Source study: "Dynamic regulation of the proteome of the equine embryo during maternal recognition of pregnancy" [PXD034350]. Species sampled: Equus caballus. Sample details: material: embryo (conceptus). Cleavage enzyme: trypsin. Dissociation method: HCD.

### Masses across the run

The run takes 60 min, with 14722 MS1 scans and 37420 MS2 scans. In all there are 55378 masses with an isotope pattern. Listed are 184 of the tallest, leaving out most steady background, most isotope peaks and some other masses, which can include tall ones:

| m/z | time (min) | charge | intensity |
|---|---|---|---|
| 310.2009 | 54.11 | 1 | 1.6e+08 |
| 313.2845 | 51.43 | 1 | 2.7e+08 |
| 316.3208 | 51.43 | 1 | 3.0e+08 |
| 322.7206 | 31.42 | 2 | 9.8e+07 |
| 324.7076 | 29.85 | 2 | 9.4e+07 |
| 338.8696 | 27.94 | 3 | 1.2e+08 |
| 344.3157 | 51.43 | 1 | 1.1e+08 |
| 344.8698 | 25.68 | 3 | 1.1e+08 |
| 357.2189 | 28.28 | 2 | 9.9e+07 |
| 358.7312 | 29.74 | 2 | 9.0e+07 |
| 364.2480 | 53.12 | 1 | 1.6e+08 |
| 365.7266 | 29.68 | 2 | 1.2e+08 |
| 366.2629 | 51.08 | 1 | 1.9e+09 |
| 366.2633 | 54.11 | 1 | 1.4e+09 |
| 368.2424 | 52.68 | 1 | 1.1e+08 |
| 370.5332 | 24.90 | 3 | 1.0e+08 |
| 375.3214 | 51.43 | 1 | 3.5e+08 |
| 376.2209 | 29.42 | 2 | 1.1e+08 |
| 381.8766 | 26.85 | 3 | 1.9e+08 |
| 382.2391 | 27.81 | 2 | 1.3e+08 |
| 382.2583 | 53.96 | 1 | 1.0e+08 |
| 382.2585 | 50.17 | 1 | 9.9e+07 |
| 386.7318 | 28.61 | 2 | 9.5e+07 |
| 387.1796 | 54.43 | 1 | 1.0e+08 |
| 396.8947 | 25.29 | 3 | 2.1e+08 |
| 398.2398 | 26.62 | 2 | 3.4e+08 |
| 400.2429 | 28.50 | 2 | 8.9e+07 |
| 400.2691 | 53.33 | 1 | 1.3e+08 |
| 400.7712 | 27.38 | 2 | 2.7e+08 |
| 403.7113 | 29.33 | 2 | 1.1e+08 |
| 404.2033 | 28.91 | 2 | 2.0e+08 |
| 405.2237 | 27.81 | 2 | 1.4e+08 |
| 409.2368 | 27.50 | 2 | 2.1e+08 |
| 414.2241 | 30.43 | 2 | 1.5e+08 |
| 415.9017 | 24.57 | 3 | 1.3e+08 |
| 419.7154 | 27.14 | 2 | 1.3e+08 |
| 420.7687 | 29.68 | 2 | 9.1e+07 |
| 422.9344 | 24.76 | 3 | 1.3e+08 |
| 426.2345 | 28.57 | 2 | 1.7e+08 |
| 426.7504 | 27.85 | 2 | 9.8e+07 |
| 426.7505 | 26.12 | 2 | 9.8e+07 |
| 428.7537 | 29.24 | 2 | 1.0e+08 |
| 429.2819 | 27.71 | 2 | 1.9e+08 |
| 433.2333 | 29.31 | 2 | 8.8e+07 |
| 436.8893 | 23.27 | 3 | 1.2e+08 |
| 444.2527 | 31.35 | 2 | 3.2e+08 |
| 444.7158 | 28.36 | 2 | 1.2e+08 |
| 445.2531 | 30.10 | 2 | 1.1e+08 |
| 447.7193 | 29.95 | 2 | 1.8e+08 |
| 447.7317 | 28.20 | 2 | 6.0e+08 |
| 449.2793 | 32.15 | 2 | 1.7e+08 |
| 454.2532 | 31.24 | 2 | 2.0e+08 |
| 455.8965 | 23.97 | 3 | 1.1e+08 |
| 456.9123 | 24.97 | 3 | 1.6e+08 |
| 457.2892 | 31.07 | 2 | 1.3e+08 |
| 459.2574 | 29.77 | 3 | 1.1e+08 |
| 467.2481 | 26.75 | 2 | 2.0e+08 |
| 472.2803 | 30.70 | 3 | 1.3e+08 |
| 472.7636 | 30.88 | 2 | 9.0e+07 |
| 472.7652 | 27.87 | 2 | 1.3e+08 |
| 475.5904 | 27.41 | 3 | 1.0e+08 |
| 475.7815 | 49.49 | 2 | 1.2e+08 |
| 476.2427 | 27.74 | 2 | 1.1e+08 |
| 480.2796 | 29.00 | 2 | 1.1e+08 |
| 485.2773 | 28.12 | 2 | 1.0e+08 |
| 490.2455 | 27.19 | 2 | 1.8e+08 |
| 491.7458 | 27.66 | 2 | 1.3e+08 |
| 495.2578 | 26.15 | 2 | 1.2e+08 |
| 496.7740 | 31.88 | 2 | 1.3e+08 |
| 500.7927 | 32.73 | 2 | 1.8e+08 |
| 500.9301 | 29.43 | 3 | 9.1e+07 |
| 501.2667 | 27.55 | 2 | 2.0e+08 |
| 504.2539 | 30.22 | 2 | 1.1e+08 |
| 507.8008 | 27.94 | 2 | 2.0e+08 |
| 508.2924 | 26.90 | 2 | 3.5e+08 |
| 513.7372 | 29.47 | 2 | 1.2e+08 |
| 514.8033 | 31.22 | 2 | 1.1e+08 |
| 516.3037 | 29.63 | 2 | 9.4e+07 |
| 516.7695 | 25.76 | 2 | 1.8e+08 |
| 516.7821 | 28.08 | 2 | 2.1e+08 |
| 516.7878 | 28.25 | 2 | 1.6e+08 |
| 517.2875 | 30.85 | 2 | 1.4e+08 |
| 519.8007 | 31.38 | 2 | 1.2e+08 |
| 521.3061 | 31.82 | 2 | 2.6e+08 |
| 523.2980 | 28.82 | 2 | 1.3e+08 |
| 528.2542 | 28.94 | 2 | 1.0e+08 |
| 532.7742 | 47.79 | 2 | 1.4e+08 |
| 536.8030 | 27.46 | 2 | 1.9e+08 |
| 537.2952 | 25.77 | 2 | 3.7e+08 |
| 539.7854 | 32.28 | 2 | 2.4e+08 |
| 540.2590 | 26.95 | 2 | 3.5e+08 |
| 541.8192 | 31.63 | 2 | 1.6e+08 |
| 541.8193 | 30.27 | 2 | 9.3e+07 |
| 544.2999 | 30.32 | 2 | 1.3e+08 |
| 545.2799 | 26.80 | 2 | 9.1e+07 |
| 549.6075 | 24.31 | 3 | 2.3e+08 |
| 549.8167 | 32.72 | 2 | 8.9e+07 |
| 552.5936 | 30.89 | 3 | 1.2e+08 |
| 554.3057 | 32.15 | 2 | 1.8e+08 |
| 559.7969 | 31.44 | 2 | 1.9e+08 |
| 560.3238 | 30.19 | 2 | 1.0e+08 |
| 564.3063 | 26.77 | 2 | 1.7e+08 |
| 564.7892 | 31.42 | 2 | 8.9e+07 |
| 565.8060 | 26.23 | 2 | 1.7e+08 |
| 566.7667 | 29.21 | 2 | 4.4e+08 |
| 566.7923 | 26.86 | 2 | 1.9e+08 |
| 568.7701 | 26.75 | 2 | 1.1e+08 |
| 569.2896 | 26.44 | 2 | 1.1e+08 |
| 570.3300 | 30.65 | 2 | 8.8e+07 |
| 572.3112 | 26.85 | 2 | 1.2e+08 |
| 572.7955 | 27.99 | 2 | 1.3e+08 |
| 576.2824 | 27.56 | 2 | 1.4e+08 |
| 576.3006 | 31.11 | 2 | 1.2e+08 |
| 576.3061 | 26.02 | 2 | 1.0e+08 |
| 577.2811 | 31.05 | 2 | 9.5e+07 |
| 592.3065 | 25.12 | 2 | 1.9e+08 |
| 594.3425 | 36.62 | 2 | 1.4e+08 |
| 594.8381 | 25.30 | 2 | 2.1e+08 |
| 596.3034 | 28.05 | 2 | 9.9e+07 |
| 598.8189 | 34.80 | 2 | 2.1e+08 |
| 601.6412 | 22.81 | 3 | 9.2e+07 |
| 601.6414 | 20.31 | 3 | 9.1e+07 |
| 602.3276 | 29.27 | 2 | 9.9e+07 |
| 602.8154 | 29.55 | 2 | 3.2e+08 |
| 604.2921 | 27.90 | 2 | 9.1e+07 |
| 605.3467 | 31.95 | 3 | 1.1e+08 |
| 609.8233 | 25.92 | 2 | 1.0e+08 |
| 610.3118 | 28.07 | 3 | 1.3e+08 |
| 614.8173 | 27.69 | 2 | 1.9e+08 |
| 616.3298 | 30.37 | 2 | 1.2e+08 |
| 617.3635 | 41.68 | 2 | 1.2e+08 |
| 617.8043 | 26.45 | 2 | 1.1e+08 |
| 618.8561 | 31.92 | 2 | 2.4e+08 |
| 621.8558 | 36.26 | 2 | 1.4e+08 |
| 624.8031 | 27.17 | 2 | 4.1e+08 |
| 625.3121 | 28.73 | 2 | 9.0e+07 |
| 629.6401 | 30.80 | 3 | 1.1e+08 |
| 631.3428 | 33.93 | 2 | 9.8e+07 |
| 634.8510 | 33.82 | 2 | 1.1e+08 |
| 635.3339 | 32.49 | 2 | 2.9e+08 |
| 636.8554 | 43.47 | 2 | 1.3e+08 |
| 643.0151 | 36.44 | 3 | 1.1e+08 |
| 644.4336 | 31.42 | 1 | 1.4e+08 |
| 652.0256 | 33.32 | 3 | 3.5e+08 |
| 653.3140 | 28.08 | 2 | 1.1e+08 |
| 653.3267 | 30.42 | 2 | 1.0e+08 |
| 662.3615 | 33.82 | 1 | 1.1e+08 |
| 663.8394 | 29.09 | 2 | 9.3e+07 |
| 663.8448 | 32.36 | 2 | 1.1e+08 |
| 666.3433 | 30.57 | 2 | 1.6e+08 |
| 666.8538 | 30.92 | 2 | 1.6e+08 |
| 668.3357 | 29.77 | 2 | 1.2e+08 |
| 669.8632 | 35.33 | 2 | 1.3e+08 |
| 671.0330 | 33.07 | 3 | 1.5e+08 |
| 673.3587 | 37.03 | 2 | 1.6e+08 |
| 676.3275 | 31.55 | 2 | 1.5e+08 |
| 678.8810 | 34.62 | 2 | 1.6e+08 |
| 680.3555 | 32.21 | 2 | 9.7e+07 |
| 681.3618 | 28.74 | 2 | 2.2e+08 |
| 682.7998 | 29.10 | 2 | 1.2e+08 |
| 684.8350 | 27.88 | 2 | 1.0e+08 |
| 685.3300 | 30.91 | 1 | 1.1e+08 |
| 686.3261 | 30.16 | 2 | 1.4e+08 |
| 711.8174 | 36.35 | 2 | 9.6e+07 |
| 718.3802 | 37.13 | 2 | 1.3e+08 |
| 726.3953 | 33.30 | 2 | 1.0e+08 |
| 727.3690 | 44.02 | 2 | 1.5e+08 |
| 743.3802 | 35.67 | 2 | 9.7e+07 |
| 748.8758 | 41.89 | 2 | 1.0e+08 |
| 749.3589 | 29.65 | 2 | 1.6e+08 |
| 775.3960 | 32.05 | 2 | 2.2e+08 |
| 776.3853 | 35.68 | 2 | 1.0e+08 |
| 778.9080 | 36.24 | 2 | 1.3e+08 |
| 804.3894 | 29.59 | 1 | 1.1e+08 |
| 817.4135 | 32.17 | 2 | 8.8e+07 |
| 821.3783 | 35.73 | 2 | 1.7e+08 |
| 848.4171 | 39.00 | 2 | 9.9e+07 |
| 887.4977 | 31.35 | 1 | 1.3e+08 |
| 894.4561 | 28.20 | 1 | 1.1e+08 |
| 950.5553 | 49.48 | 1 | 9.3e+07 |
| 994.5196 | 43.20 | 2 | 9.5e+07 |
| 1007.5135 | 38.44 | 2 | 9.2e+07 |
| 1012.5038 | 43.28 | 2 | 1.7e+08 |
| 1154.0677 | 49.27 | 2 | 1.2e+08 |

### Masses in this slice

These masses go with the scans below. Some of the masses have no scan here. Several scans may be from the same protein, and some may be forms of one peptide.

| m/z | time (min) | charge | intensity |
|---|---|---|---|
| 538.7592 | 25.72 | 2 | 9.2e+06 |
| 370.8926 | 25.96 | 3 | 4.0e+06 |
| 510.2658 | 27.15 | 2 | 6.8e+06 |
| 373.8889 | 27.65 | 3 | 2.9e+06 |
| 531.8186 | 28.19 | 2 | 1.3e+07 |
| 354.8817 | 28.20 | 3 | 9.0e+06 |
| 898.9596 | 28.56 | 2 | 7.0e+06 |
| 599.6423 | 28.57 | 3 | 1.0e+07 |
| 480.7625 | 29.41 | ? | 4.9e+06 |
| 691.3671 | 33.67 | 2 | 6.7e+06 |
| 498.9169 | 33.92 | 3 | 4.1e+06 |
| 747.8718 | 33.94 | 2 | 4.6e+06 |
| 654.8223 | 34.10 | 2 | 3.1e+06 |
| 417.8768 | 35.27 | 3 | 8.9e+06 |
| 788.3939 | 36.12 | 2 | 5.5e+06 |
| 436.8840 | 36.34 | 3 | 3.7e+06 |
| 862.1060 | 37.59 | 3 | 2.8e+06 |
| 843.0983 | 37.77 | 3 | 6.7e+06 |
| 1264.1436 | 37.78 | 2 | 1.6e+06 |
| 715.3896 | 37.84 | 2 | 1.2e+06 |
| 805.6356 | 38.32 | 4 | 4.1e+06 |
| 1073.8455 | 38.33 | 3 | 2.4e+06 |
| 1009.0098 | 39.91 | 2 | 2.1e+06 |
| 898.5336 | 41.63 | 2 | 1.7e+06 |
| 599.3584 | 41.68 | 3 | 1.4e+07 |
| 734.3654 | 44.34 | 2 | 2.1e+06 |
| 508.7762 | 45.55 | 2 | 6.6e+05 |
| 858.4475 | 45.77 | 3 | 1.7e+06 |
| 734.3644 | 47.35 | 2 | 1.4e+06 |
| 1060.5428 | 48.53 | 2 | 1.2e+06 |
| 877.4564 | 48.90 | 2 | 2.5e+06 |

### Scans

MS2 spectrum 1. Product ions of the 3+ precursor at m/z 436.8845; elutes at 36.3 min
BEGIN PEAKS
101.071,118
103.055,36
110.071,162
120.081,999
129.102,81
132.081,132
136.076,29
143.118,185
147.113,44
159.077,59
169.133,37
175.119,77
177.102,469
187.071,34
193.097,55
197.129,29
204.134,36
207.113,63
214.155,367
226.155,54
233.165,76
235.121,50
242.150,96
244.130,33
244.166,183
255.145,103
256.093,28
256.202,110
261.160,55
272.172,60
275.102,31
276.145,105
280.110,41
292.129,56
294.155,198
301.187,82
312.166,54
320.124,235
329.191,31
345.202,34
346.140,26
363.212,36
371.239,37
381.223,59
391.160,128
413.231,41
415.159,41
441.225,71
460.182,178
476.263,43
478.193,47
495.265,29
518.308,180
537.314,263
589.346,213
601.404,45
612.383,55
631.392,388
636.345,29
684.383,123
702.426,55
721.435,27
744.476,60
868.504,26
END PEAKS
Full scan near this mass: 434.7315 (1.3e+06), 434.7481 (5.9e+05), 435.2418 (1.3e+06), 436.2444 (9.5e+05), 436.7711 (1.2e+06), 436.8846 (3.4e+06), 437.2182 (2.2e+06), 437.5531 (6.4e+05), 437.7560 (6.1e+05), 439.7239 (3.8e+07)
Candidate: [Carbamidomethyl]-FDASFFGVHPK
ID confidence: 0.60
Other possibilities: FD[Carbamidomethyl]ASFFGVHPK [0.10]
Peak assignments (best match): 110.07: imm(H) | 120.08: imm(F) | 129.10: y1-H2O | 147.11: y1 | 159.08: internal AS | 177.10: a1 | 187.07: internal DA | 226.16: y2-H2O | 235.12: internal HP | 244.17: y2 | 292.13: a2 | 294.16: internal GVH | 320.12: b2 | 363.21: y3-H2O | 381.22: y3 | 391.16: b3 | 441.23: internal FGVH | 460.18: b4-H2O | 478.19: b4 | 495.27: y9++ | 537.31: y5 | 684.38: y6

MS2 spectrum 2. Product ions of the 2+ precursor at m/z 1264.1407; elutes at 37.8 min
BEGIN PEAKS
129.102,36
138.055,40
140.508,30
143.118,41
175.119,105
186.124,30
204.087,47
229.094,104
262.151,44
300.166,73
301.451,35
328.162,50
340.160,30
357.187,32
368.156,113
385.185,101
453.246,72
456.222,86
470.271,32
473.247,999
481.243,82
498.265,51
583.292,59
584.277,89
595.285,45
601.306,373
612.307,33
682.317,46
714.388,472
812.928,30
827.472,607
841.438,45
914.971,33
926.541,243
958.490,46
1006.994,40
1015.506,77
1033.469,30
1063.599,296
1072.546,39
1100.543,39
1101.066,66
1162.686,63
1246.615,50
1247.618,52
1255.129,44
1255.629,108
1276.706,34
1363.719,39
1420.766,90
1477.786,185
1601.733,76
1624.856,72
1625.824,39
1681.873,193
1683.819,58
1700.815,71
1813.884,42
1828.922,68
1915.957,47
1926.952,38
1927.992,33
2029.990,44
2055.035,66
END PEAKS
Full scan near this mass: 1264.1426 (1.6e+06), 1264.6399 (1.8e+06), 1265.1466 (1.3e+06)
Candidate: GGNVGINSFGFGGSNVHVILQPNSR
ID confidence: 0.99
Peak assignments: 175.12: y1 | 229.09: b3 | 262.15: y2 | 300.17: a4 | 328.16: b4 | 340.16: internal QPN | 357.19: a5 | 368.16: b5-NH3 | 385.19: b5 | 453.25: internal LQPN | 456.22: y4-NH3 | 470.27: a6 | 473.25: y4 | 481.24: b6-NH3 | 498.27: b6 | 583.29: y5-H2O | 584.28: y5-NH3 | 595.29: b7-NH3 | 601.31: y5 | 612.31: b7 | 682.32: b8-NH3 | 714.39: y6 | 812.93: y15++ | 827.47: y7 | 841.44: y16++ | 914.97: y17++ | 926.54: y8 | 958.49: y18++ | 1006.99: y19-NH3++ | 1015.51: y19++ | 1033.47: b11-NH3 | 1063.60: y9 | 1255.13: parent-H2O++ | 1255.63: parent-NH3++ | 1276.71: y11 | 1420.77: y13 | 1477.79: y14 | 1601.73: b17 | 1624.86: y15 | 1681.87: y16 | 1700.82: b18 | 1813.88: b19 | 1828.92: y17 | 1915.96: y18 | 1926.95: b20 | 2029.99: y19 | 2055.04: b21

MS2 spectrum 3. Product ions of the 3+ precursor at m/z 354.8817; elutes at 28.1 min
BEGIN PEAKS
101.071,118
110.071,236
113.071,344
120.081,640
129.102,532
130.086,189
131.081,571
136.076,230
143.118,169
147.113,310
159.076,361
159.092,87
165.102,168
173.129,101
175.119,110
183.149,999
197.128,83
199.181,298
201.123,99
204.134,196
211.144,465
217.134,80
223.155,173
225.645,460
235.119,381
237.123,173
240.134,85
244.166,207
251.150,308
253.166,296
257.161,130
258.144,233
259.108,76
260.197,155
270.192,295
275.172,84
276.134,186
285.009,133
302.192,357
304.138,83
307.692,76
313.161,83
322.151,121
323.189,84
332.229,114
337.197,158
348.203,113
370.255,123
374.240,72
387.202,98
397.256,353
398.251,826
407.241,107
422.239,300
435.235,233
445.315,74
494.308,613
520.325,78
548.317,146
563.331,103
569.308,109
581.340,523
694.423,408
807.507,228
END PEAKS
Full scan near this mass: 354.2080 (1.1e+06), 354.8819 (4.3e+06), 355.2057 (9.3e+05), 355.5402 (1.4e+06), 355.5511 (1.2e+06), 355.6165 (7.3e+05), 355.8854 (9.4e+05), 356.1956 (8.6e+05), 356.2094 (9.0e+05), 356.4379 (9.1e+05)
Candidate: GTPLISPHIK
ID confidence: 0.99
Peak assignments: 110.07: imm(H) | 129.10: y1-H2O | 130.09: y1-NH3 | 131.08: a2 | 147.11: y1 | 159.08: b2 | 260.20: y2 | 302.19: y8+++ | 304.14: internal SPH-H2O | 322.15: internal SPH | 348.20: internal PHI | 397.26: y3 | 435.24: internal ISPH | 494.31: y4 | 563.33: y5-H2O | 581.34: y5 | 694.42: y6 | 807.51: y7

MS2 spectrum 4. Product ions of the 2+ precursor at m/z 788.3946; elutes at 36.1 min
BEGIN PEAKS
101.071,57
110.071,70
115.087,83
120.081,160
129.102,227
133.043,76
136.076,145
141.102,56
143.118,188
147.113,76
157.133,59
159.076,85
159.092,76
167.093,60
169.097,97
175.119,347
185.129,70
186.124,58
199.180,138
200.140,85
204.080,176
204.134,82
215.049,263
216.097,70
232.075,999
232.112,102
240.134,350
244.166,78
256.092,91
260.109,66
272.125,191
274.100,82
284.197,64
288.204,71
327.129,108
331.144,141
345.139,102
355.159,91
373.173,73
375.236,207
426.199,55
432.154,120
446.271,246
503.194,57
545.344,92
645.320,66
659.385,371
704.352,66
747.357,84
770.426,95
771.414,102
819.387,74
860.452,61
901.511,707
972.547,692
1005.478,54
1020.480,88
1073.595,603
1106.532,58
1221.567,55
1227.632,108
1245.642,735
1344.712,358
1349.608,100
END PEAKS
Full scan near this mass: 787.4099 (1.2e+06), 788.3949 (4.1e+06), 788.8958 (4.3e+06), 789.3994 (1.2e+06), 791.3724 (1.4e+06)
Candidate: AC[Carbamidomethyl]VD[Carbamidomethyl]TALENVASLR
ID confidence: 0.90
Peak assignments: 133.04: imm(C(cam)) | 157.13: internal AL-CO | 159.08: internal AS | 175.12: y1 | 185.13: internal AL | 204.08: a2 | 232.08: b2 | 272.13: internal VD[Carbamidomethyl] | 288.20: y2 | 327.13: internal D[Carbamidomethyl]TA-H2O | 331.14: b3 | 345.14: internal D[Carbamidomethyl]TA | 355.16: internal VD[Carbamidomethyl]T-H2O | 373.17: internal VD[Carbamidomethyl]T | 375.24: y3 | 432.15: internal C[Carbamidomethyl]VD[Carbamidomethyl] | 446.27: y4 | 503.19: b4 | 545.34: y5 | 659.39: y6 | 901.51: y8 | 972.55: y9 | 1073.60: y10 | 1227.63: y11-H2O | 1245.64: y11 | 1344.71: y12

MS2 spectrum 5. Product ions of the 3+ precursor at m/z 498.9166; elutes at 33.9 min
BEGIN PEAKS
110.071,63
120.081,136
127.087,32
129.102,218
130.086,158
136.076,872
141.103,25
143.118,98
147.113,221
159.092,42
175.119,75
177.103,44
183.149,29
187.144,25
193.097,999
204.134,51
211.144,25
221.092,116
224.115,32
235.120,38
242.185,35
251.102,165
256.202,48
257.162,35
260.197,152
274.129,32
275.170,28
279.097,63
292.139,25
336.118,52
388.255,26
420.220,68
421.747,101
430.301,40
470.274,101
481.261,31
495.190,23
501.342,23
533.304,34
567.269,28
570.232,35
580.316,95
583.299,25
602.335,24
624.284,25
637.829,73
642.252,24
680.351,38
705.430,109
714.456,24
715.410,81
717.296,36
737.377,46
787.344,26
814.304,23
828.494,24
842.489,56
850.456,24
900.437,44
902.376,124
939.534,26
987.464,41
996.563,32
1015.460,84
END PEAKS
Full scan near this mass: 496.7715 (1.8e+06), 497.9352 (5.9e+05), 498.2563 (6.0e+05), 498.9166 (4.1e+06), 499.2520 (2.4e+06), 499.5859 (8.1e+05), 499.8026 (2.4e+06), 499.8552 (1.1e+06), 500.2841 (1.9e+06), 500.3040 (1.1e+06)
Candidate: GYDYGPHFQGILK
ID confidence: 0.99
Peak assignments: 110.07: imm(H) | 120.08: imm(F) | 129.10: y1-H2O | 130.09: y1-NH3 | 136.08: imm(Y) | 147.11: y1 | 187.14: y3++ | 193.10: a2 | 221.09: b2 | 235.12: internal PH | 242.19: y2-H2O | 251.10: internal YD-CO | 260.20: y2 | 279.10: internal YD | 292.14: internal GPH | 336.12: b3 | 421.75: y7++ | 430.30: y4 | 470.27: y8++ | 567.27: internal PHFQG | 580.32: y10++ | 637.83: y11++ | 680.35: internal PHFQGI | 705.43: y6 | 842.49: y7 | 939.53: y8 | 996.56: y9

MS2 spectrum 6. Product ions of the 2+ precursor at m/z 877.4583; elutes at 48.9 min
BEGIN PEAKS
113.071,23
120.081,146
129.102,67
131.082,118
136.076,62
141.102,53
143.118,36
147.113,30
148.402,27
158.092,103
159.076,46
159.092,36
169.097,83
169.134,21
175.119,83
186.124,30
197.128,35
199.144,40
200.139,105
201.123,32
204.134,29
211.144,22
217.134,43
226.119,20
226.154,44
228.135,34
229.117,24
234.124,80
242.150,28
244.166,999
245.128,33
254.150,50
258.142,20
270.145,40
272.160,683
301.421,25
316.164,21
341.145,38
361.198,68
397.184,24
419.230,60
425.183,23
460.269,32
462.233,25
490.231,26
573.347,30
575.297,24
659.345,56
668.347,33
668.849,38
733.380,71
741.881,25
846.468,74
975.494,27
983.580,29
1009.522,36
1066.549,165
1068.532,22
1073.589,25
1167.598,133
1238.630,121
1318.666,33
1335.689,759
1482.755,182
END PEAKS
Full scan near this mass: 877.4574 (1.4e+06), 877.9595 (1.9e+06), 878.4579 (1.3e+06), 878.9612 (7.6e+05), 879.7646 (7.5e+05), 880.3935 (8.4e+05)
Candidate: [Carbamidomethyl]-TLFPATGYLC[Carbamidomethyl]LVWR
ID confidence: 0.85
Peak assignments: 120.08: imm(F) | 131.08: a1 | 136.08: imm(Y) | 141.10: internal PA-CO | 158.09: y1-NH3 | 159.08: b1 | 159.09: imm(W) | 169.10: internal PA | 175.12: y1 | 217.13: internal FP-CO | 244.17: a2 | 245.13: internal FP | 254.15: b2-H2O | 270.15: internal PAT | 272.16: b2 | 316.16: internal FPA | 361.20: y2 | 419.23: b3 | 460.27: y3 | 490.23: internal PATGY | 573.35: y4 | 575.30: y9-H2O++ | 659.35: y11-H2O++ | 668.35: y11++ | 668.85: y11++ 13C | 733.38: y5 | 741.88: y12++ | 846.47: y6 | 1009.52: y7 | 1066.55: y8 | 1167.60: y9 | 1238.63: y10 | 1318.67: y11-NH3 | 1335.69: y11 | 1482.76: y12

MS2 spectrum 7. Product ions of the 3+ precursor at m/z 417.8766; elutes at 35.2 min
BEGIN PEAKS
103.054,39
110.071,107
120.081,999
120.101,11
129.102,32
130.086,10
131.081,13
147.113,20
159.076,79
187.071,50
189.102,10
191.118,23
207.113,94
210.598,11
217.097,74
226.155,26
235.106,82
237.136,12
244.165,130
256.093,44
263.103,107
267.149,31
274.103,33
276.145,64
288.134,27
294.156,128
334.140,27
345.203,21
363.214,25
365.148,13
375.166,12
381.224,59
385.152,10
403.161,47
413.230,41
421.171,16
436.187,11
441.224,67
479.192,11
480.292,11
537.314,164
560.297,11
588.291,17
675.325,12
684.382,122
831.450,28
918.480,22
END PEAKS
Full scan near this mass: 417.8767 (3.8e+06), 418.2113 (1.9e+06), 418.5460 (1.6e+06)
Candidate: FDASFFGVHPK
ID confidence: 0.99
Peak assignments: 110.07: imm(H) | 120.08: imm(F) | 129.10: y1-H2O | 130.09: y1-NH3 | 131.08: internal AS-CO | 147.11: y1 | 159.08: internal AS | 187.07: internal DA | 191.12: y3++ | 226.16: y2-H2O | 235.11: a2 | 237.14: internal VH | 244.17: y2 | 256.09: internal DAS-H2O | 263.10: b2 | 274.10: internal DAS | 294.16: internal GVH | 334.14: b3 | 363.21: y3-H2O | 381.22: y3 | 403.16: b4-H2O | 421.17: b4 | 441.22: internal FGVH | 480.29: y4 | 537.31: y5 | 684.38: y6 | 831.45: y7 | 918.48: y8

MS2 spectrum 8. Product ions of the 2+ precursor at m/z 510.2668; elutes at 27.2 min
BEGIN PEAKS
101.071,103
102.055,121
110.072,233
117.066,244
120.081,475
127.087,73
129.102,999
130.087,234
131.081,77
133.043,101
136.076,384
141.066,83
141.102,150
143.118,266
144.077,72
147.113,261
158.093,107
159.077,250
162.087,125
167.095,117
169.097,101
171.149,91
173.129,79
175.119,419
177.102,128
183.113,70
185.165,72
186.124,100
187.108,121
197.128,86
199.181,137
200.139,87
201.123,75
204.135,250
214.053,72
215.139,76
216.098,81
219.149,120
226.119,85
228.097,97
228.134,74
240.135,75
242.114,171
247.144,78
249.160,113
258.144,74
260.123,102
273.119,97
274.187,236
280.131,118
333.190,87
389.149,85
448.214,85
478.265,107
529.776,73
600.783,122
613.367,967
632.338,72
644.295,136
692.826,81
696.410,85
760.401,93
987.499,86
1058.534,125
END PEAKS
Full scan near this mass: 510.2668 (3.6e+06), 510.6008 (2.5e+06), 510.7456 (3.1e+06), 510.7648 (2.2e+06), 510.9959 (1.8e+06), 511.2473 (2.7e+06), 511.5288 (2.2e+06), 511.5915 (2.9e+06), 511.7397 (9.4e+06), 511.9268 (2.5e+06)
Candidate: TGTM[Oxidation]PLEVR
ID confidence: 0.90
Peak assignments: 102.06: imm(E) | 131.08: a2 | 141.07: b2-H2O | 158.09: y1-NH3 | 159.08: b2 | 175.12: y1 | 242.11: b3-H2O | 260.12: b3 | 274.19: y2 | 389.15: b4-H2O | 478.27: parent-CH4SO++ | 613.37: y5 | 760.40: y6

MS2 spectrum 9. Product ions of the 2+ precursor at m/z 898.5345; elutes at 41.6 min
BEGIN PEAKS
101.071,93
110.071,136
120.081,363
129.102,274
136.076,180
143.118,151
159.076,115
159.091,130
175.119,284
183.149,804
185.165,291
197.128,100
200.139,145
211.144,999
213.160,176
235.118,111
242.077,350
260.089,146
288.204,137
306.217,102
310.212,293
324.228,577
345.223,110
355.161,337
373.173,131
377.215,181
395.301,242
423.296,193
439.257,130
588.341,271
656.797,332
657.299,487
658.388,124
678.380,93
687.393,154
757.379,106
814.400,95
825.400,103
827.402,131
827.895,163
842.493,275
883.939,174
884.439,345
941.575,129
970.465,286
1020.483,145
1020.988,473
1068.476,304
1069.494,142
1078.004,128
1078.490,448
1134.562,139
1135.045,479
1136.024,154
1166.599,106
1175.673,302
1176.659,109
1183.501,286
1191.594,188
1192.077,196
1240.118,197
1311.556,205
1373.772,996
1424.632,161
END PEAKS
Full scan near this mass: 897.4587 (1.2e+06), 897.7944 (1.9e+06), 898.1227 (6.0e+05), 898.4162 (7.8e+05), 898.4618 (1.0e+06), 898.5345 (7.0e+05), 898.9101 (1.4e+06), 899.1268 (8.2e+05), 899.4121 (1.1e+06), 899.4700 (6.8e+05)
Candidate: LPLVPTPHVALPC[Carbamidomethyl]LLR
ID confidence: 0.99
Peak assignments: 110.07: imm(H) | 175.12: y1 | 183.15: a2 | 211.14: b2 | 288.20: y2 | 306.22: b3-H2O | 310.21: internal PLV | 324.23: b3 | 395.30: a4 | 423.30: b4 | 588.34: y10++ | 678.38: y12-H2O++ | 687.39: y12++ | 842.49: y7 | 1175.67: y10 | 1373.77: y12

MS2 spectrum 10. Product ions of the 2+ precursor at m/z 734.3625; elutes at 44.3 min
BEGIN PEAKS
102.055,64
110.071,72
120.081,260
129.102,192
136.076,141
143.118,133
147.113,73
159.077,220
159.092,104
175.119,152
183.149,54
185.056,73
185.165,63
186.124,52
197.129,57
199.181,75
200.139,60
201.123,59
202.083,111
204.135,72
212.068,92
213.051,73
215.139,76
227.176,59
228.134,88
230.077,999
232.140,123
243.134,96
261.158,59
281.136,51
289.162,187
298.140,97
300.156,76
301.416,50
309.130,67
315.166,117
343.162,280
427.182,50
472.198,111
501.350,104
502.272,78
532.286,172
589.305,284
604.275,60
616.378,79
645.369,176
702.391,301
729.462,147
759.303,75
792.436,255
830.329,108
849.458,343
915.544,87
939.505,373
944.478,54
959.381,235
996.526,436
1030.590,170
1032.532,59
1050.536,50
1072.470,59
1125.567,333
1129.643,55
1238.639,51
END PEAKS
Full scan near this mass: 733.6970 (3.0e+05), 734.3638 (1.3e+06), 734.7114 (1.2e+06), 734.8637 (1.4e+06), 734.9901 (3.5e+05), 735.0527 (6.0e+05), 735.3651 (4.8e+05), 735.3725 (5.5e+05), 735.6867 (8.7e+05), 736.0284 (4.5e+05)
Candidate: unknown

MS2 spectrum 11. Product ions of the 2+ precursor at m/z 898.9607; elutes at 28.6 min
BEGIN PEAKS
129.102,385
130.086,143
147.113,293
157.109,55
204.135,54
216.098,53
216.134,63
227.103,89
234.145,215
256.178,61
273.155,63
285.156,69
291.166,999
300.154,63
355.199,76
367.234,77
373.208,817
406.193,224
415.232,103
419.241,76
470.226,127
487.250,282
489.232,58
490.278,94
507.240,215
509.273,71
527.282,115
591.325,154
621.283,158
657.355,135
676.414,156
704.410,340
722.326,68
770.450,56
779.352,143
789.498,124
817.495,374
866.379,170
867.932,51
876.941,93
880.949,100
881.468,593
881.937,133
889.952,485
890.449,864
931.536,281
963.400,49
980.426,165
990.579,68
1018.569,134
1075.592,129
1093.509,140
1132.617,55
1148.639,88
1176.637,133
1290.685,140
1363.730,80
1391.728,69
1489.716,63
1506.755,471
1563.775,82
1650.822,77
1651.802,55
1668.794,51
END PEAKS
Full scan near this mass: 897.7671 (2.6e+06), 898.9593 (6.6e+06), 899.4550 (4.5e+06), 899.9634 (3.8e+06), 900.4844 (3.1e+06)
Candidate: RVYATILNSGTNTDGSK
ID confidence: 0.99
Peak assignments: 129.10: y1-H2O | 130.09: y1-NH3 | 147.11: y1 | 216.10: internal TN | 216.13: y2-H2O | 234.15: y2 | 256.18: b2 | 273.16: y3-H2O | 291.17: y3 | 406.19: y4 | 419.24: b3 | 489.23: y5-H2O | 490.28: b4 | 507.24: y5 | 591.33: b5 | 621.28: y6 | 676.41: a6 | 704.41: b6 | 722.33: y7 | 779.35: y8 | 789.50: a7 | 817.50: b7 | 866.38: y9 | 889.95: parent-H2O++ | 890.45: parent-NH3++ | 931.54: b8 | 963.40: y10-NH3 | 980.43: y10 | 990.58: a9 | 1018.57: b9 | 1075.59: b10 | 1093.51: y11 | 1148.64: a11 | 1176.64: b11 | 1290.69: b12 | 1363.73: a13 | 1391.73: b13 | 1489.72: b14-NH3 | 1506.76: b14 | 1563.78: b15 | 1650.82: b16

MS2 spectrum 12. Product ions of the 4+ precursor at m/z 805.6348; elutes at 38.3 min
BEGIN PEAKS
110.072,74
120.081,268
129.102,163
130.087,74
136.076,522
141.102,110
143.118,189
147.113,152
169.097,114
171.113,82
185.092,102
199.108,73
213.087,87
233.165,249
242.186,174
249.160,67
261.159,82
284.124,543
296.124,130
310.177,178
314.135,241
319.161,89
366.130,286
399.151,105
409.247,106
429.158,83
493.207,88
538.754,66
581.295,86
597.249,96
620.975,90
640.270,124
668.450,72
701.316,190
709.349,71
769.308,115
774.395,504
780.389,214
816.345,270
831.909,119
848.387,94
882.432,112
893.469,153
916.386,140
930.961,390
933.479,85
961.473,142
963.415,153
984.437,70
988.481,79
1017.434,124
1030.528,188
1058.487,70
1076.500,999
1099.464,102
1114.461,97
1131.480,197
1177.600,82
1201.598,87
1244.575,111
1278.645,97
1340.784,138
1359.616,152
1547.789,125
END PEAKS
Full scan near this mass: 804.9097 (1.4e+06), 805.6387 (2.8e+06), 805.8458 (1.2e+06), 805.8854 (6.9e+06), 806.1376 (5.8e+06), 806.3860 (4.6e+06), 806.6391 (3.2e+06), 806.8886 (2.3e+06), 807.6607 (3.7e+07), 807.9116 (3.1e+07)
Candidate: LFDNRDSLDPADPTDPTATFHLAQGDVYK
ID confidence: 0.99
Peak assignments: 110.07: imm(H) | 120.08: imm(F) | 129.10: y1-H2O | 130.09: y1-NH3 | 136.08: imm(Y) | 141.10: internal PA-CO | 147.11: y1 | 169.10: internal PA | 171.11: internal PT-CO | 185.09: internal DP-CO | 199.11: internal PT | 213.09: internal DP | 233.17: a2 | 261.16: b2 | 284.12: internal DPA | 296.12: internal DPT-H2O | 310.18: y2 | 314.14: internal DPT | 399.15: internal DPAD | 409.25: y3 | 429.16: internal DPTD | 538.75: b9++ | 581.30: y5 | 597.25: internal PADPTD | 620.98: y17+++ | 709.35: y6 | 774.40: y14++ | 780.39: y7 | 831.91: y15++ | 848.39: b7 | 882.43: y16++ | 893.47: y8 | 930.96: y17++ | 933.48: a8 | 961.47: b8 | 988.48: y18++ | 1030.53: y9 | 1058.49: b9-H2O | 1076.50: b9 | 1177.60: y10 | 1278.65: y11 | 1359.62: b12 | 1547.79: y14

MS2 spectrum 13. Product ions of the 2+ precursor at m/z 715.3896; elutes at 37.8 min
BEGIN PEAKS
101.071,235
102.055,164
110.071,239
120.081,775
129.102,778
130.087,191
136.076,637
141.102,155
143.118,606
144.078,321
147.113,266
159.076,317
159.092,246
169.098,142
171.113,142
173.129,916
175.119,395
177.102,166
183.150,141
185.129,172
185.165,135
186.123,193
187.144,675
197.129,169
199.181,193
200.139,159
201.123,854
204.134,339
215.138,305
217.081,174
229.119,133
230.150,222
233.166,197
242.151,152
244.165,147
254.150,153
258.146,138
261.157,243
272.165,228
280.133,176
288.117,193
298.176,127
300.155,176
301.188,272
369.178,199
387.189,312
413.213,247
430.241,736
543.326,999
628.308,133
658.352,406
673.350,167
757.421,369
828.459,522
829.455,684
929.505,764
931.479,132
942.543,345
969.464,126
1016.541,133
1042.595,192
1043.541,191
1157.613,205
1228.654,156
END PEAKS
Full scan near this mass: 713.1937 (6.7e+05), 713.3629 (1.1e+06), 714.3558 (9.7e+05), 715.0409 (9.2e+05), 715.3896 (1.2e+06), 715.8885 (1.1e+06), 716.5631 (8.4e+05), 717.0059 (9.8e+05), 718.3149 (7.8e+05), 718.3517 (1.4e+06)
Candidate: TSEAVLGLLE[Carbamidomethyl]QGR
ID confidence: 0.20
Other possibilities: TKVNLEEQGRQK [0.20]
Peak assignments (best match): 101.07: imm(Q) | 102.06: imm(E) | 175.12: y1 | 658.35: b7 | 829.46: y7 | 942.54: y8

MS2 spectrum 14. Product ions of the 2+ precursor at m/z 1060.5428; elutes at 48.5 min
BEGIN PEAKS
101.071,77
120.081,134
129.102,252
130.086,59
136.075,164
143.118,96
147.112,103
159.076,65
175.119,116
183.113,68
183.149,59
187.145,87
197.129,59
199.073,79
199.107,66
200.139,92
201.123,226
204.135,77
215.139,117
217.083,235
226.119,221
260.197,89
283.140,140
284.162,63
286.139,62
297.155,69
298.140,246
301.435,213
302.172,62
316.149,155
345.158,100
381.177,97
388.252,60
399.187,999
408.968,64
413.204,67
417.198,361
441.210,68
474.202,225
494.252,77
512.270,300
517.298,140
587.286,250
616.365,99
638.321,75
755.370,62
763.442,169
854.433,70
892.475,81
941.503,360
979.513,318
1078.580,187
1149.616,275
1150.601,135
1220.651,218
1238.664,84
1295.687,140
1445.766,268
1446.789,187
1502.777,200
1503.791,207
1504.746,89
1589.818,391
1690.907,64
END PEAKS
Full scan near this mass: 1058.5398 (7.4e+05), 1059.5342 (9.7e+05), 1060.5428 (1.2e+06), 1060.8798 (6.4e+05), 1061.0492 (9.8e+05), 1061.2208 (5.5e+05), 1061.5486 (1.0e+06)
Candidate: DTVTISGPQAAVSEFVEQLK with an M+1 precursor
ID confidence: 0.90
Peak assignments: 101.07: imm(Q) | 120.08: imm(F) | 129.10: y1-H2O | 130.09: y1-NH3 | 147.11: y1 | 183.11: internal TV-H2O | 187.15: internal TI-CO | 197.13: internal TI-H2O | 199.07: b2-H2O | 201.12: internal TV | 215.14: internal TI | 217.08: b2 | 226.12: internal PQ | 260.20: y2 | 283.14: internal GPQ | 284.16: internal TVT-H2O | 297.16: internal PQA | 298.14: b3-H2O | 302.17: internal TVT | 316.15: b3 | 388.25: y3 | 399.19: b4-H2O | 417.20: b4 | 512.27: b5-H2O | 517.30: y4 | 616.37: y5 | 763.44: y6 | 892.48: y7 | 979.51: y8 | 1078.58: y9 | 1149.62: y10 | 1220.65: y11 | 1445.77: y13 | 1502.78: y14 | 1503.79: y14 13C | 1589.82: y15

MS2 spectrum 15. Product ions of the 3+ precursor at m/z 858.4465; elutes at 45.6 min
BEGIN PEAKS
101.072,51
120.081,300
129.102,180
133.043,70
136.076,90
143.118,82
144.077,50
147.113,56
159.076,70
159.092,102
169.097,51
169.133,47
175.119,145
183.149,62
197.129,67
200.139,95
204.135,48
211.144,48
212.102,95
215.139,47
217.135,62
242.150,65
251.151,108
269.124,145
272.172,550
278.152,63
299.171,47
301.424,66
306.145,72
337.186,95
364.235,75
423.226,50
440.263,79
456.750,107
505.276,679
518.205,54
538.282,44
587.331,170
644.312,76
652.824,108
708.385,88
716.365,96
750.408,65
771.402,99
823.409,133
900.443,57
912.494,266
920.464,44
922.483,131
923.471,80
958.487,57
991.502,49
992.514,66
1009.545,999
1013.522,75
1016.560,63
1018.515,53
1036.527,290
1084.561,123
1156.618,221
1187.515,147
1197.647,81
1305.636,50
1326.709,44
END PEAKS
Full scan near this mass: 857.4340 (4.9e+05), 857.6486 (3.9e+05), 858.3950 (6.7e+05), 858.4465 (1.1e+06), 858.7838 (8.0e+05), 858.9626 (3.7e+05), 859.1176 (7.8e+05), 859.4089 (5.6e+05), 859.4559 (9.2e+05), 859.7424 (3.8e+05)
Candidate: none found

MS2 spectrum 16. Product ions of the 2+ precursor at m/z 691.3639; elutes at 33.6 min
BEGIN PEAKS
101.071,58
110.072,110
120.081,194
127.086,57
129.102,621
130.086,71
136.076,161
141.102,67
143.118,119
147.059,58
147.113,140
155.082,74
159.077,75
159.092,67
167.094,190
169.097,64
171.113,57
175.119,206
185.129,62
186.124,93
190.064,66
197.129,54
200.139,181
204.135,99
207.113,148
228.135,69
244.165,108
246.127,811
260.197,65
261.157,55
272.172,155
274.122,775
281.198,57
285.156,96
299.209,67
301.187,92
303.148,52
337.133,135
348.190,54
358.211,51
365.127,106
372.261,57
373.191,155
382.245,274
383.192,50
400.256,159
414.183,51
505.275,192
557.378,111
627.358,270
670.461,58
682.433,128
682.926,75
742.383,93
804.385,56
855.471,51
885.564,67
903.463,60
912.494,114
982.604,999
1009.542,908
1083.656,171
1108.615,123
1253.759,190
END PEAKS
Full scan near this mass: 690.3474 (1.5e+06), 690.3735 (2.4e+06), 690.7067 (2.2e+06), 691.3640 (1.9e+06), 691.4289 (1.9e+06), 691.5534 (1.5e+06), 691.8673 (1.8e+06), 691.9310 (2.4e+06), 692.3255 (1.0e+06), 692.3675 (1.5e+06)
Candidate: [Carbamyl]-MVVPGLDGAQVPR
ID confidence: 0.80
Peak assignments: 101.07: imm(Q) | 147.06: a1 | 175.12: y1 | 246.13: a2 | 272.17: y2 | 274.12: b2 | 373.19: b3 | 383.19: internal PGLD | 505.28: y10++ | 627.36: y6 | 742.38: y7 | 855.47: y8 | 912.49: y9 | 1009.54: y10 | 1108.62: y11

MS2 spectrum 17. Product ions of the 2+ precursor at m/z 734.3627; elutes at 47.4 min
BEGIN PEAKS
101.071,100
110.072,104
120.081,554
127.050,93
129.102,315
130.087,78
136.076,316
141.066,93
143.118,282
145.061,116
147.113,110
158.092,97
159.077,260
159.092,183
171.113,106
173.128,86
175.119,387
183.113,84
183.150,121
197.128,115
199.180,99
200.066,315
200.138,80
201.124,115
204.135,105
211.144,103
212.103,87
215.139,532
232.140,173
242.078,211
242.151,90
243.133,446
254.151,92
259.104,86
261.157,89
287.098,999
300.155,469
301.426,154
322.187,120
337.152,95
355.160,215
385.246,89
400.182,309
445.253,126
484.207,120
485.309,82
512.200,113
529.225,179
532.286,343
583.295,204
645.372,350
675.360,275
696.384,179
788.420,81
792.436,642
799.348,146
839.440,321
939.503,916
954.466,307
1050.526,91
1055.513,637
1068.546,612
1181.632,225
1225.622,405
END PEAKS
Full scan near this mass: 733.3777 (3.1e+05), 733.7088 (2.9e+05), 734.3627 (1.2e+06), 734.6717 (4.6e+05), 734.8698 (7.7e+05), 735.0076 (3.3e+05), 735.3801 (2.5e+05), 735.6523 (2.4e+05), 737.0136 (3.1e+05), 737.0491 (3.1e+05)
Candidate: [Carbamidomethyl]-DNLEFFLSNVGR
ID confidence: 0.50
Other possibilities: D[Carbamidomethyl]NLEFFLSNVGR [0.25]
Peak assignments (best match): 120.08: imm(F) | 145.06: a1 | 158.09: y1-NH3 | 173.13: internal LS-CO | 175.12: y1 | 183.11: internal LS-H2O | 201.12: internal LS | 215.14: internal LE-CO | 232.14: y2 | 243.13: internal LE | 259.10: a2 | 261.16: internal FL | 287.10: b2 | 400.18: b3 | 445.25: y4 | 512.20: b4-NH3 | 529.23: b4 | 532.29: y5 | 645.37: y6 | 792.44: y7 | 939.50: y8 | 1068.55: y9 | 1181.63: y10

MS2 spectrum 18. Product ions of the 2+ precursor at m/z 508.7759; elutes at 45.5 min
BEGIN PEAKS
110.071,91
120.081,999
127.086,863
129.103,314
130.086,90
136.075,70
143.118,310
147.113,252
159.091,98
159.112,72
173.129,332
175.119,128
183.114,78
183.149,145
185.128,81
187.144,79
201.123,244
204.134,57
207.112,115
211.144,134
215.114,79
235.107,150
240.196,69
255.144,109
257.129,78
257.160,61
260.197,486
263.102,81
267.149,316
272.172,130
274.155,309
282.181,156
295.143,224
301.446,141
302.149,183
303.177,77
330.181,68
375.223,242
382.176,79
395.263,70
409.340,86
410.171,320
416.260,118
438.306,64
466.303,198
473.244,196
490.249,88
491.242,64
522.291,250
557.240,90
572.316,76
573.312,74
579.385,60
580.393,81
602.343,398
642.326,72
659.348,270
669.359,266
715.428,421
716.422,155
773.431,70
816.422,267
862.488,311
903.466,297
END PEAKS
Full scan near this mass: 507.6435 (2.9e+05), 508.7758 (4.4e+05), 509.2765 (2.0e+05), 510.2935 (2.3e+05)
Candidate: LSFFFDLK
ID confidence: 0.99
Peak assignments: 120.08: imm(F) | 129.10: y1-H2O | 130.09: y1-NH3 | 147.11: y1 | 173.13: a2 | 183.11: b2-H2O | 201.12: b2 | 260.20: y2 | 330.18: b3-H2O | 375.22: y3 | 382.18: internal SFF | 410.17: internal FFD | 522.29: y4 | 557.24: internal FFFD | 642.33: b5 | 669.36: y5 | 816.42: y6 | 903.47: y7

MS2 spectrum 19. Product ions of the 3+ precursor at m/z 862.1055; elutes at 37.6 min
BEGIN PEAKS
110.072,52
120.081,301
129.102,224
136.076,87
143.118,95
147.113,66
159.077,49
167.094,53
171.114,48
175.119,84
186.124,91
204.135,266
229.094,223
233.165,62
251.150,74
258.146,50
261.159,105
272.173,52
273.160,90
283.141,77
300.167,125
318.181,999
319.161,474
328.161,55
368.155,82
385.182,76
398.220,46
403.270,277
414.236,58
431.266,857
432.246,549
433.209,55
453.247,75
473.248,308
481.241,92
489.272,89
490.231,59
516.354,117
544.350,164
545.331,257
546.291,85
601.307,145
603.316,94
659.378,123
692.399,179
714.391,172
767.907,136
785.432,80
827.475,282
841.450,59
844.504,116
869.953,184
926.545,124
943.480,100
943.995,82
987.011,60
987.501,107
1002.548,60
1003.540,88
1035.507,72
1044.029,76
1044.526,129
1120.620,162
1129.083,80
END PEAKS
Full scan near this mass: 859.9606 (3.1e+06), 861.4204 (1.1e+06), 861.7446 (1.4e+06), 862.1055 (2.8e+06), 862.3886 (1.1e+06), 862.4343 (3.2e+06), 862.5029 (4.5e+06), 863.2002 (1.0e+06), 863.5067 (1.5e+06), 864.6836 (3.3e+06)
Compared with scan 2, this peptide measures about 57.03 Da heavier. Shared peaks include that scan's b4, b5, y1, y4, y5, y6, y7 and y8. Shifted by that mass, divided by the ion's charge: that scan's y9 to 1120.62, y15++ to 841.45, y16++ to 869.95, y17++ to 943.48, y18++ to 987.01.
Candidate: GGNVGINSFGFGGSNVH[Carbamidomethyl]VILQPNSR
ID confidence: 0.90
Peak assignments: 110.07: imm(H) | 120.08: imm(F) | 175.12: y1 | 229.09: b3 | 300.17: a4 | 328.16: b4 | 368.16: b5-NH3 | 385.18: b5 | 414.24: y7++ | 453.25: internal LQPN | 473.25: y4 | 481.24: b6-NH3 | 601.31: y5 | 714.39: y6 | 767.91: y14++ | 827.48: y7 | 841.45: y15++ | 869.95: y16++ | 926.55: y8 | 943.48: y17++ | 987.01: y18++ | 1035.51: y19-NH3++ | 1044.03: y19++ | 1044.53: y19++ 13C | 1120.62: y9 | 1129.08: y21++

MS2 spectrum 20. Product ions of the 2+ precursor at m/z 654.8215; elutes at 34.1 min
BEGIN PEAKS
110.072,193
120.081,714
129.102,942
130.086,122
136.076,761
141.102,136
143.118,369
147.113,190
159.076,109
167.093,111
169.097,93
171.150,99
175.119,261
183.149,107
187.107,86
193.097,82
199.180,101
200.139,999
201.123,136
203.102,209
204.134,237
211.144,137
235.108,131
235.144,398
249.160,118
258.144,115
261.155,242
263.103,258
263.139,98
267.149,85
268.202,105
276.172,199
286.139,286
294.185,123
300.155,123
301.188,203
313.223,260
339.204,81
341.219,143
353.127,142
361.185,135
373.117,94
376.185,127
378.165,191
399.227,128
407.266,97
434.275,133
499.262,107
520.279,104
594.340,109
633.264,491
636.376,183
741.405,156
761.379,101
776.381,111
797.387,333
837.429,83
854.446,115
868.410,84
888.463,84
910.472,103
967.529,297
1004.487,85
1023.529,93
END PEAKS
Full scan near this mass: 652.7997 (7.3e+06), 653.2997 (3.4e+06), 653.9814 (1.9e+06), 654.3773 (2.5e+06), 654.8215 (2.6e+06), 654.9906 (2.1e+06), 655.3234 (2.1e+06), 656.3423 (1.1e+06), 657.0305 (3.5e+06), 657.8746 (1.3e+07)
Candidate: FDASFFGVH[Carbamidomethyl]PK
ID confidence: 0.30
Other possibilities: FDASFFGVHPK[Carbamidomethyl] [0.05]
Peak assignments (best match): 110.07: imm(H) | 120.08: imm(F) | 129.10: y1-H2O | 130.09: y1-NH3 | 147.11: y1 | 235.11: a2 | 263.10: b2 | 594.34: y5 | 741.41: y6

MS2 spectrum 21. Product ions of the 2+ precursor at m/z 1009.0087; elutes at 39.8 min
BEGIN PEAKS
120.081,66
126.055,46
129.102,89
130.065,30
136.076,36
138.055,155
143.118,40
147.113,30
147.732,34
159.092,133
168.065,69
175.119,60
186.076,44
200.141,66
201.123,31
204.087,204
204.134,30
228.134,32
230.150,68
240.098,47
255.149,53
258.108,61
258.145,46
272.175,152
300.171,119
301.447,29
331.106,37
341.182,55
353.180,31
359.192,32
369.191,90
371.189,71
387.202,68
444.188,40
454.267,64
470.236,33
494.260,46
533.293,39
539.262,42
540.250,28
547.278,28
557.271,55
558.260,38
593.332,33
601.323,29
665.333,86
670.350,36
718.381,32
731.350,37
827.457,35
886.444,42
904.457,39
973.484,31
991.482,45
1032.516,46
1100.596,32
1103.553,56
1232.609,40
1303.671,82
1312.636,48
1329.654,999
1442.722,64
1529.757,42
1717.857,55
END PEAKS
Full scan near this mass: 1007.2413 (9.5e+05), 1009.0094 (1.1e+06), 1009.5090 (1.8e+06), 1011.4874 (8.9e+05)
Candidate: unknown

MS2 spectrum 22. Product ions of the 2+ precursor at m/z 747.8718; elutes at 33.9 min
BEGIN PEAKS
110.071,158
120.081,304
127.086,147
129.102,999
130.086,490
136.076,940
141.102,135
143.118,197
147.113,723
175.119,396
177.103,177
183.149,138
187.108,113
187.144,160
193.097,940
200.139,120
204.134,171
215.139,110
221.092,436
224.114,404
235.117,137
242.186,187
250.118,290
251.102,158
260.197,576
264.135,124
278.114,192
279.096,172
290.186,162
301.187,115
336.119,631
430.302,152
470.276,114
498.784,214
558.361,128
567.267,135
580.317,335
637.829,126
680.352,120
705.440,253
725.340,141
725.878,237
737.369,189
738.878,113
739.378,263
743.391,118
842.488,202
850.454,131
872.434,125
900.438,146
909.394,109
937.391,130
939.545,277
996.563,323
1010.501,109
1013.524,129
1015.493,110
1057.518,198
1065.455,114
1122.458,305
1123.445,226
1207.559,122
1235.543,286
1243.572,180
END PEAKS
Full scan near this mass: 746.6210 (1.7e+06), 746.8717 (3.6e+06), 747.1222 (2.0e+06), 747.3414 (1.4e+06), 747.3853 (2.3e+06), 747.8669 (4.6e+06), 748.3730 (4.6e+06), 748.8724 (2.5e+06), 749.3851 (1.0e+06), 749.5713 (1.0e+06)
Same neutral mass as scan 5, in a different charge state and at about the same time. Recurring here: that scan's y2, y4, y7, y8, y8++, y9, y10++ and y11++.
Candidate: GYDYGPHFQGILK
ID confidence: 0.99
Peak assignments: 110.07: imm(H) | 120.08: imm(F) | 129.10: y1-H2O | 130.09: y1-NH3 | 136.08: imm(Y) | 147.11: y1 | 193.10: a2 | 221.09: b2 | 235.12: internal PH | 242.19: y2-H2O | 251.10: internal YD-CO | 260.20: y2 | 279.10: internal YD | 336.12: b3 | 430.30: y4 | 470.28: y8++ | 498.78: y9++ | 558.36: y5 | 567.27: internal PHFQG | 580.32: y10++ | 637.83: y11++ | 680.35: internal PHFQGI | 842.49: y7 | 909.39: a8 | 937.39: b8 | 939.55: y8 | 996.56: y9 | 1122.46: b10 | 1207.56: a11 | 1235.54: b11

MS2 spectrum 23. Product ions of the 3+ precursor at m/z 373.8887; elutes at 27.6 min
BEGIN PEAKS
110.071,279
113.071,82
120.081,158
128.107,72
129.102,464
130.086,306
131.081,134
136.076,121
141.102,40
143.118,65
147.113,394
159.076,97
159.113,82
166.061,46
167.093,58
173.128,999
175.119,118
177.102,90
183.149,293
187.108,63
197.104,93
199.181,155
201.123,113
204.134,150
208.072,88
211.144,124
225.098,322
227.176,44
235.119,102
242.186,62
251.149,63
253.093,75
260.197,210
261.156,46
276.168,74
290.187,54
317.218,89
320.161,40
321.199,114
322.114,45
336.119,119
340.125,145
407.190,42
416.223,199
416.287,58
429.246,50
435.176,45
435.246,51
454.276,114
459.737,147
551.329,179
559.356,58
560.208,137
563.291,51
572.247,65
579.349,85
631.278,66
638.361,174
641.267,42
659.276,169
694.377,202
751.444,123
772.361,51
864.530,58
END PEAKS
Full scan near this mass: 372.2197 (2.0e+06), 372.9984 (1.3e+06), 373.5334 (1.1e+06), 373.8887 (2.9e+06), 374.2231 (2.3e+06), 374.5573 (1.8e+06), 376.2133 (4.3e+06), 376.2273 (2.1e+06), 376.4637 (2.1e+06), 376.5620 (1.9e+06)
Against scan 3, the neutral mass is about 57.02 Da heavier. The peaks in common include that scan's b2, y1 and y2. Moved by the same mass: that scan's y3 to 454.28, y4 to 551.33, y5 to 638.36, y6 to 751.44, y7 to 864.53.
Candidate: GTPLISPH[Carbamidomethyl]IK
ID confidence: 0.75
Peak assignments: 110.07: imm(H) | 129.10: y1-H2O | 130.09: y1-NH3 | 131.08: a2 | 147.11: y1 | 159.08: b2 | 242.19: y2-H2O | 260.20: y2 | 276.17: y4++ | 321.20: y8+++ | 454.28: y3 | 551.33: y4 | 638.36: y5 | 751.44: y6 | 864.53: y7

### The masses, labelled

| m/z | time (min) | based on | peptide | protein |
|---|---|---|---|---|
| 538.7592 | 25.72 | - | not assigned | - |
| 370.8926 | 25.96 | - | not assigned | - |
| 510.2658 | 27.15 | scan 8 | TGTM[Oxidation]PLEVR | FASN |
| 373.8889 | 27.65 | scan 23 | GTPLISPH[Carbamidomethyl]IK (uncertain) | FASN, if the peptide is right |
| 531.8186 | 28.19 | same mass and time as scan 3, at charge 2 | GTPLISPHIK | FASN |
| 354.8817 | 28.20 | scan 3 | GTPLISPHIK | FASN |
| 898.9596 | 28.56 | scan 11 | RVYATILNSGTNTDGSK | FASN |
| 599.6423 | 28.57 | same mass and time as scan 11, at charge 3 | RVYATILNSGTNTDGSK | FASN |
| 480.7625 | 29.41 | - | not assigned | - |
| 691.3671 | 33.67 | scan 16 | [Carbamyl]-MVVPGLDGAQVPR (uncertain) | FASN, if the peptide is right |
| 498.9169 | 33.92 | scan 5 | GYDYGPHFQGILK | FASN |
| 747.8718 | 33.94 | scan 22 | GYDYGPHFQGILK | FASN |
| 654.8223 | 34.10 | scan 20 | FDASFFGVH[Carbamidomethyl]PK (only a guess) | FASN, if the peptide is right |
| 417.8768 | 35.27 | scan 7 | FDASFFGVHPK | FASN |
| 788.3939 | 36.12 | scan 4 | AC[Carbamidomethyl]VD[Carbamidomethyl]TALENVASLR | FASN |
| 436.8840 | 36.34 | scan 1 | [Carbamidomethyl]-FDASFFGVHPK (uncertain) | FASN, if the peptide is right |
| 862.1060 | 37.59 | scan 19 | GGNVGINSFGFGGSNVH[Carbamidomethyl]VILQPNSR | FASN |
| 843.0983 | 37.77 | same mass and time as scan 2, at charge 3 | GGNVGINSFGFGGSNVHVILQPNSR | FASN |
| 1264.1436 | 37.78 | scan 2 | GGNVGINSFGFGGSNVHVILQPNSR | FASN |
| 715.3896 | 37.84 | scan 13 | TSEAVLGLLE[Carbamidomethyl]QGR (only a guess) | FASN, if the peptide is right |
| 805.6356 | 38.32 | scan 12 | LFDNRDSLDPADPTDPTATFHLAQGDVYK | FASN |
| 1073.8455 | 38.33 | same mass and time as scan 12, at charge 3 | LFDNRDSLDPADPTDPTATFHLAQGDVYK | FASN |
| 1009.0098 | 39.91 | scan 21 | not assigned | - |
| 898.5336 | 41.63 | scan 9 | LPLVPTPHVALPC[Carbamidomethyl]LLR | FASN |
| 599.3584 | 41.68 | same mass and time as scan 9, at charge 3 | LPLVPTPHVALPC[Carbamidomethyl]LLR | FASN |
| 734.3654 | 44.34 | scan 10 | not assigned | - |
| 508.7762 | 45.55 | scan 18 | LSFFFDLK | FASN |
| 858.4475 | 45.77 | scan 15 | not assigned | - |
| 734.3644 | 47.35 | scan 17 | [Carbamidomethyl]-DNLEFFLSNVGR (uncertain) | FASN, if the peptide is right |
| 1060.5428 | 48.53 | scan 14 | DTVTISGPQAAVSEFVEQLK with an M+1 precursor | FASN |
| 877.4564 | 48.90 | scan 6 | [Carbamidomethyl]-TLFPATGYLC[Carbamidomethyl]LVWR | FASN |

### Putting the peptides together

- Scans 2, 3, 4, 5, 6, 7, 8, 9, 11, 12, 14, 18, 19 and 22: 12 peptides of Fatty acid synthase (FASN, F7DDN1). These scans cover residues 138-148, 222-229, 319-335, 463-503, 725-744, 904-913, 962-975, 1006-1014, 1046-1074, 1080-1092 and 1308-1321 of its 2594 residues. Scans 1, 13, 16, 17, 20 and 23 may belong here too.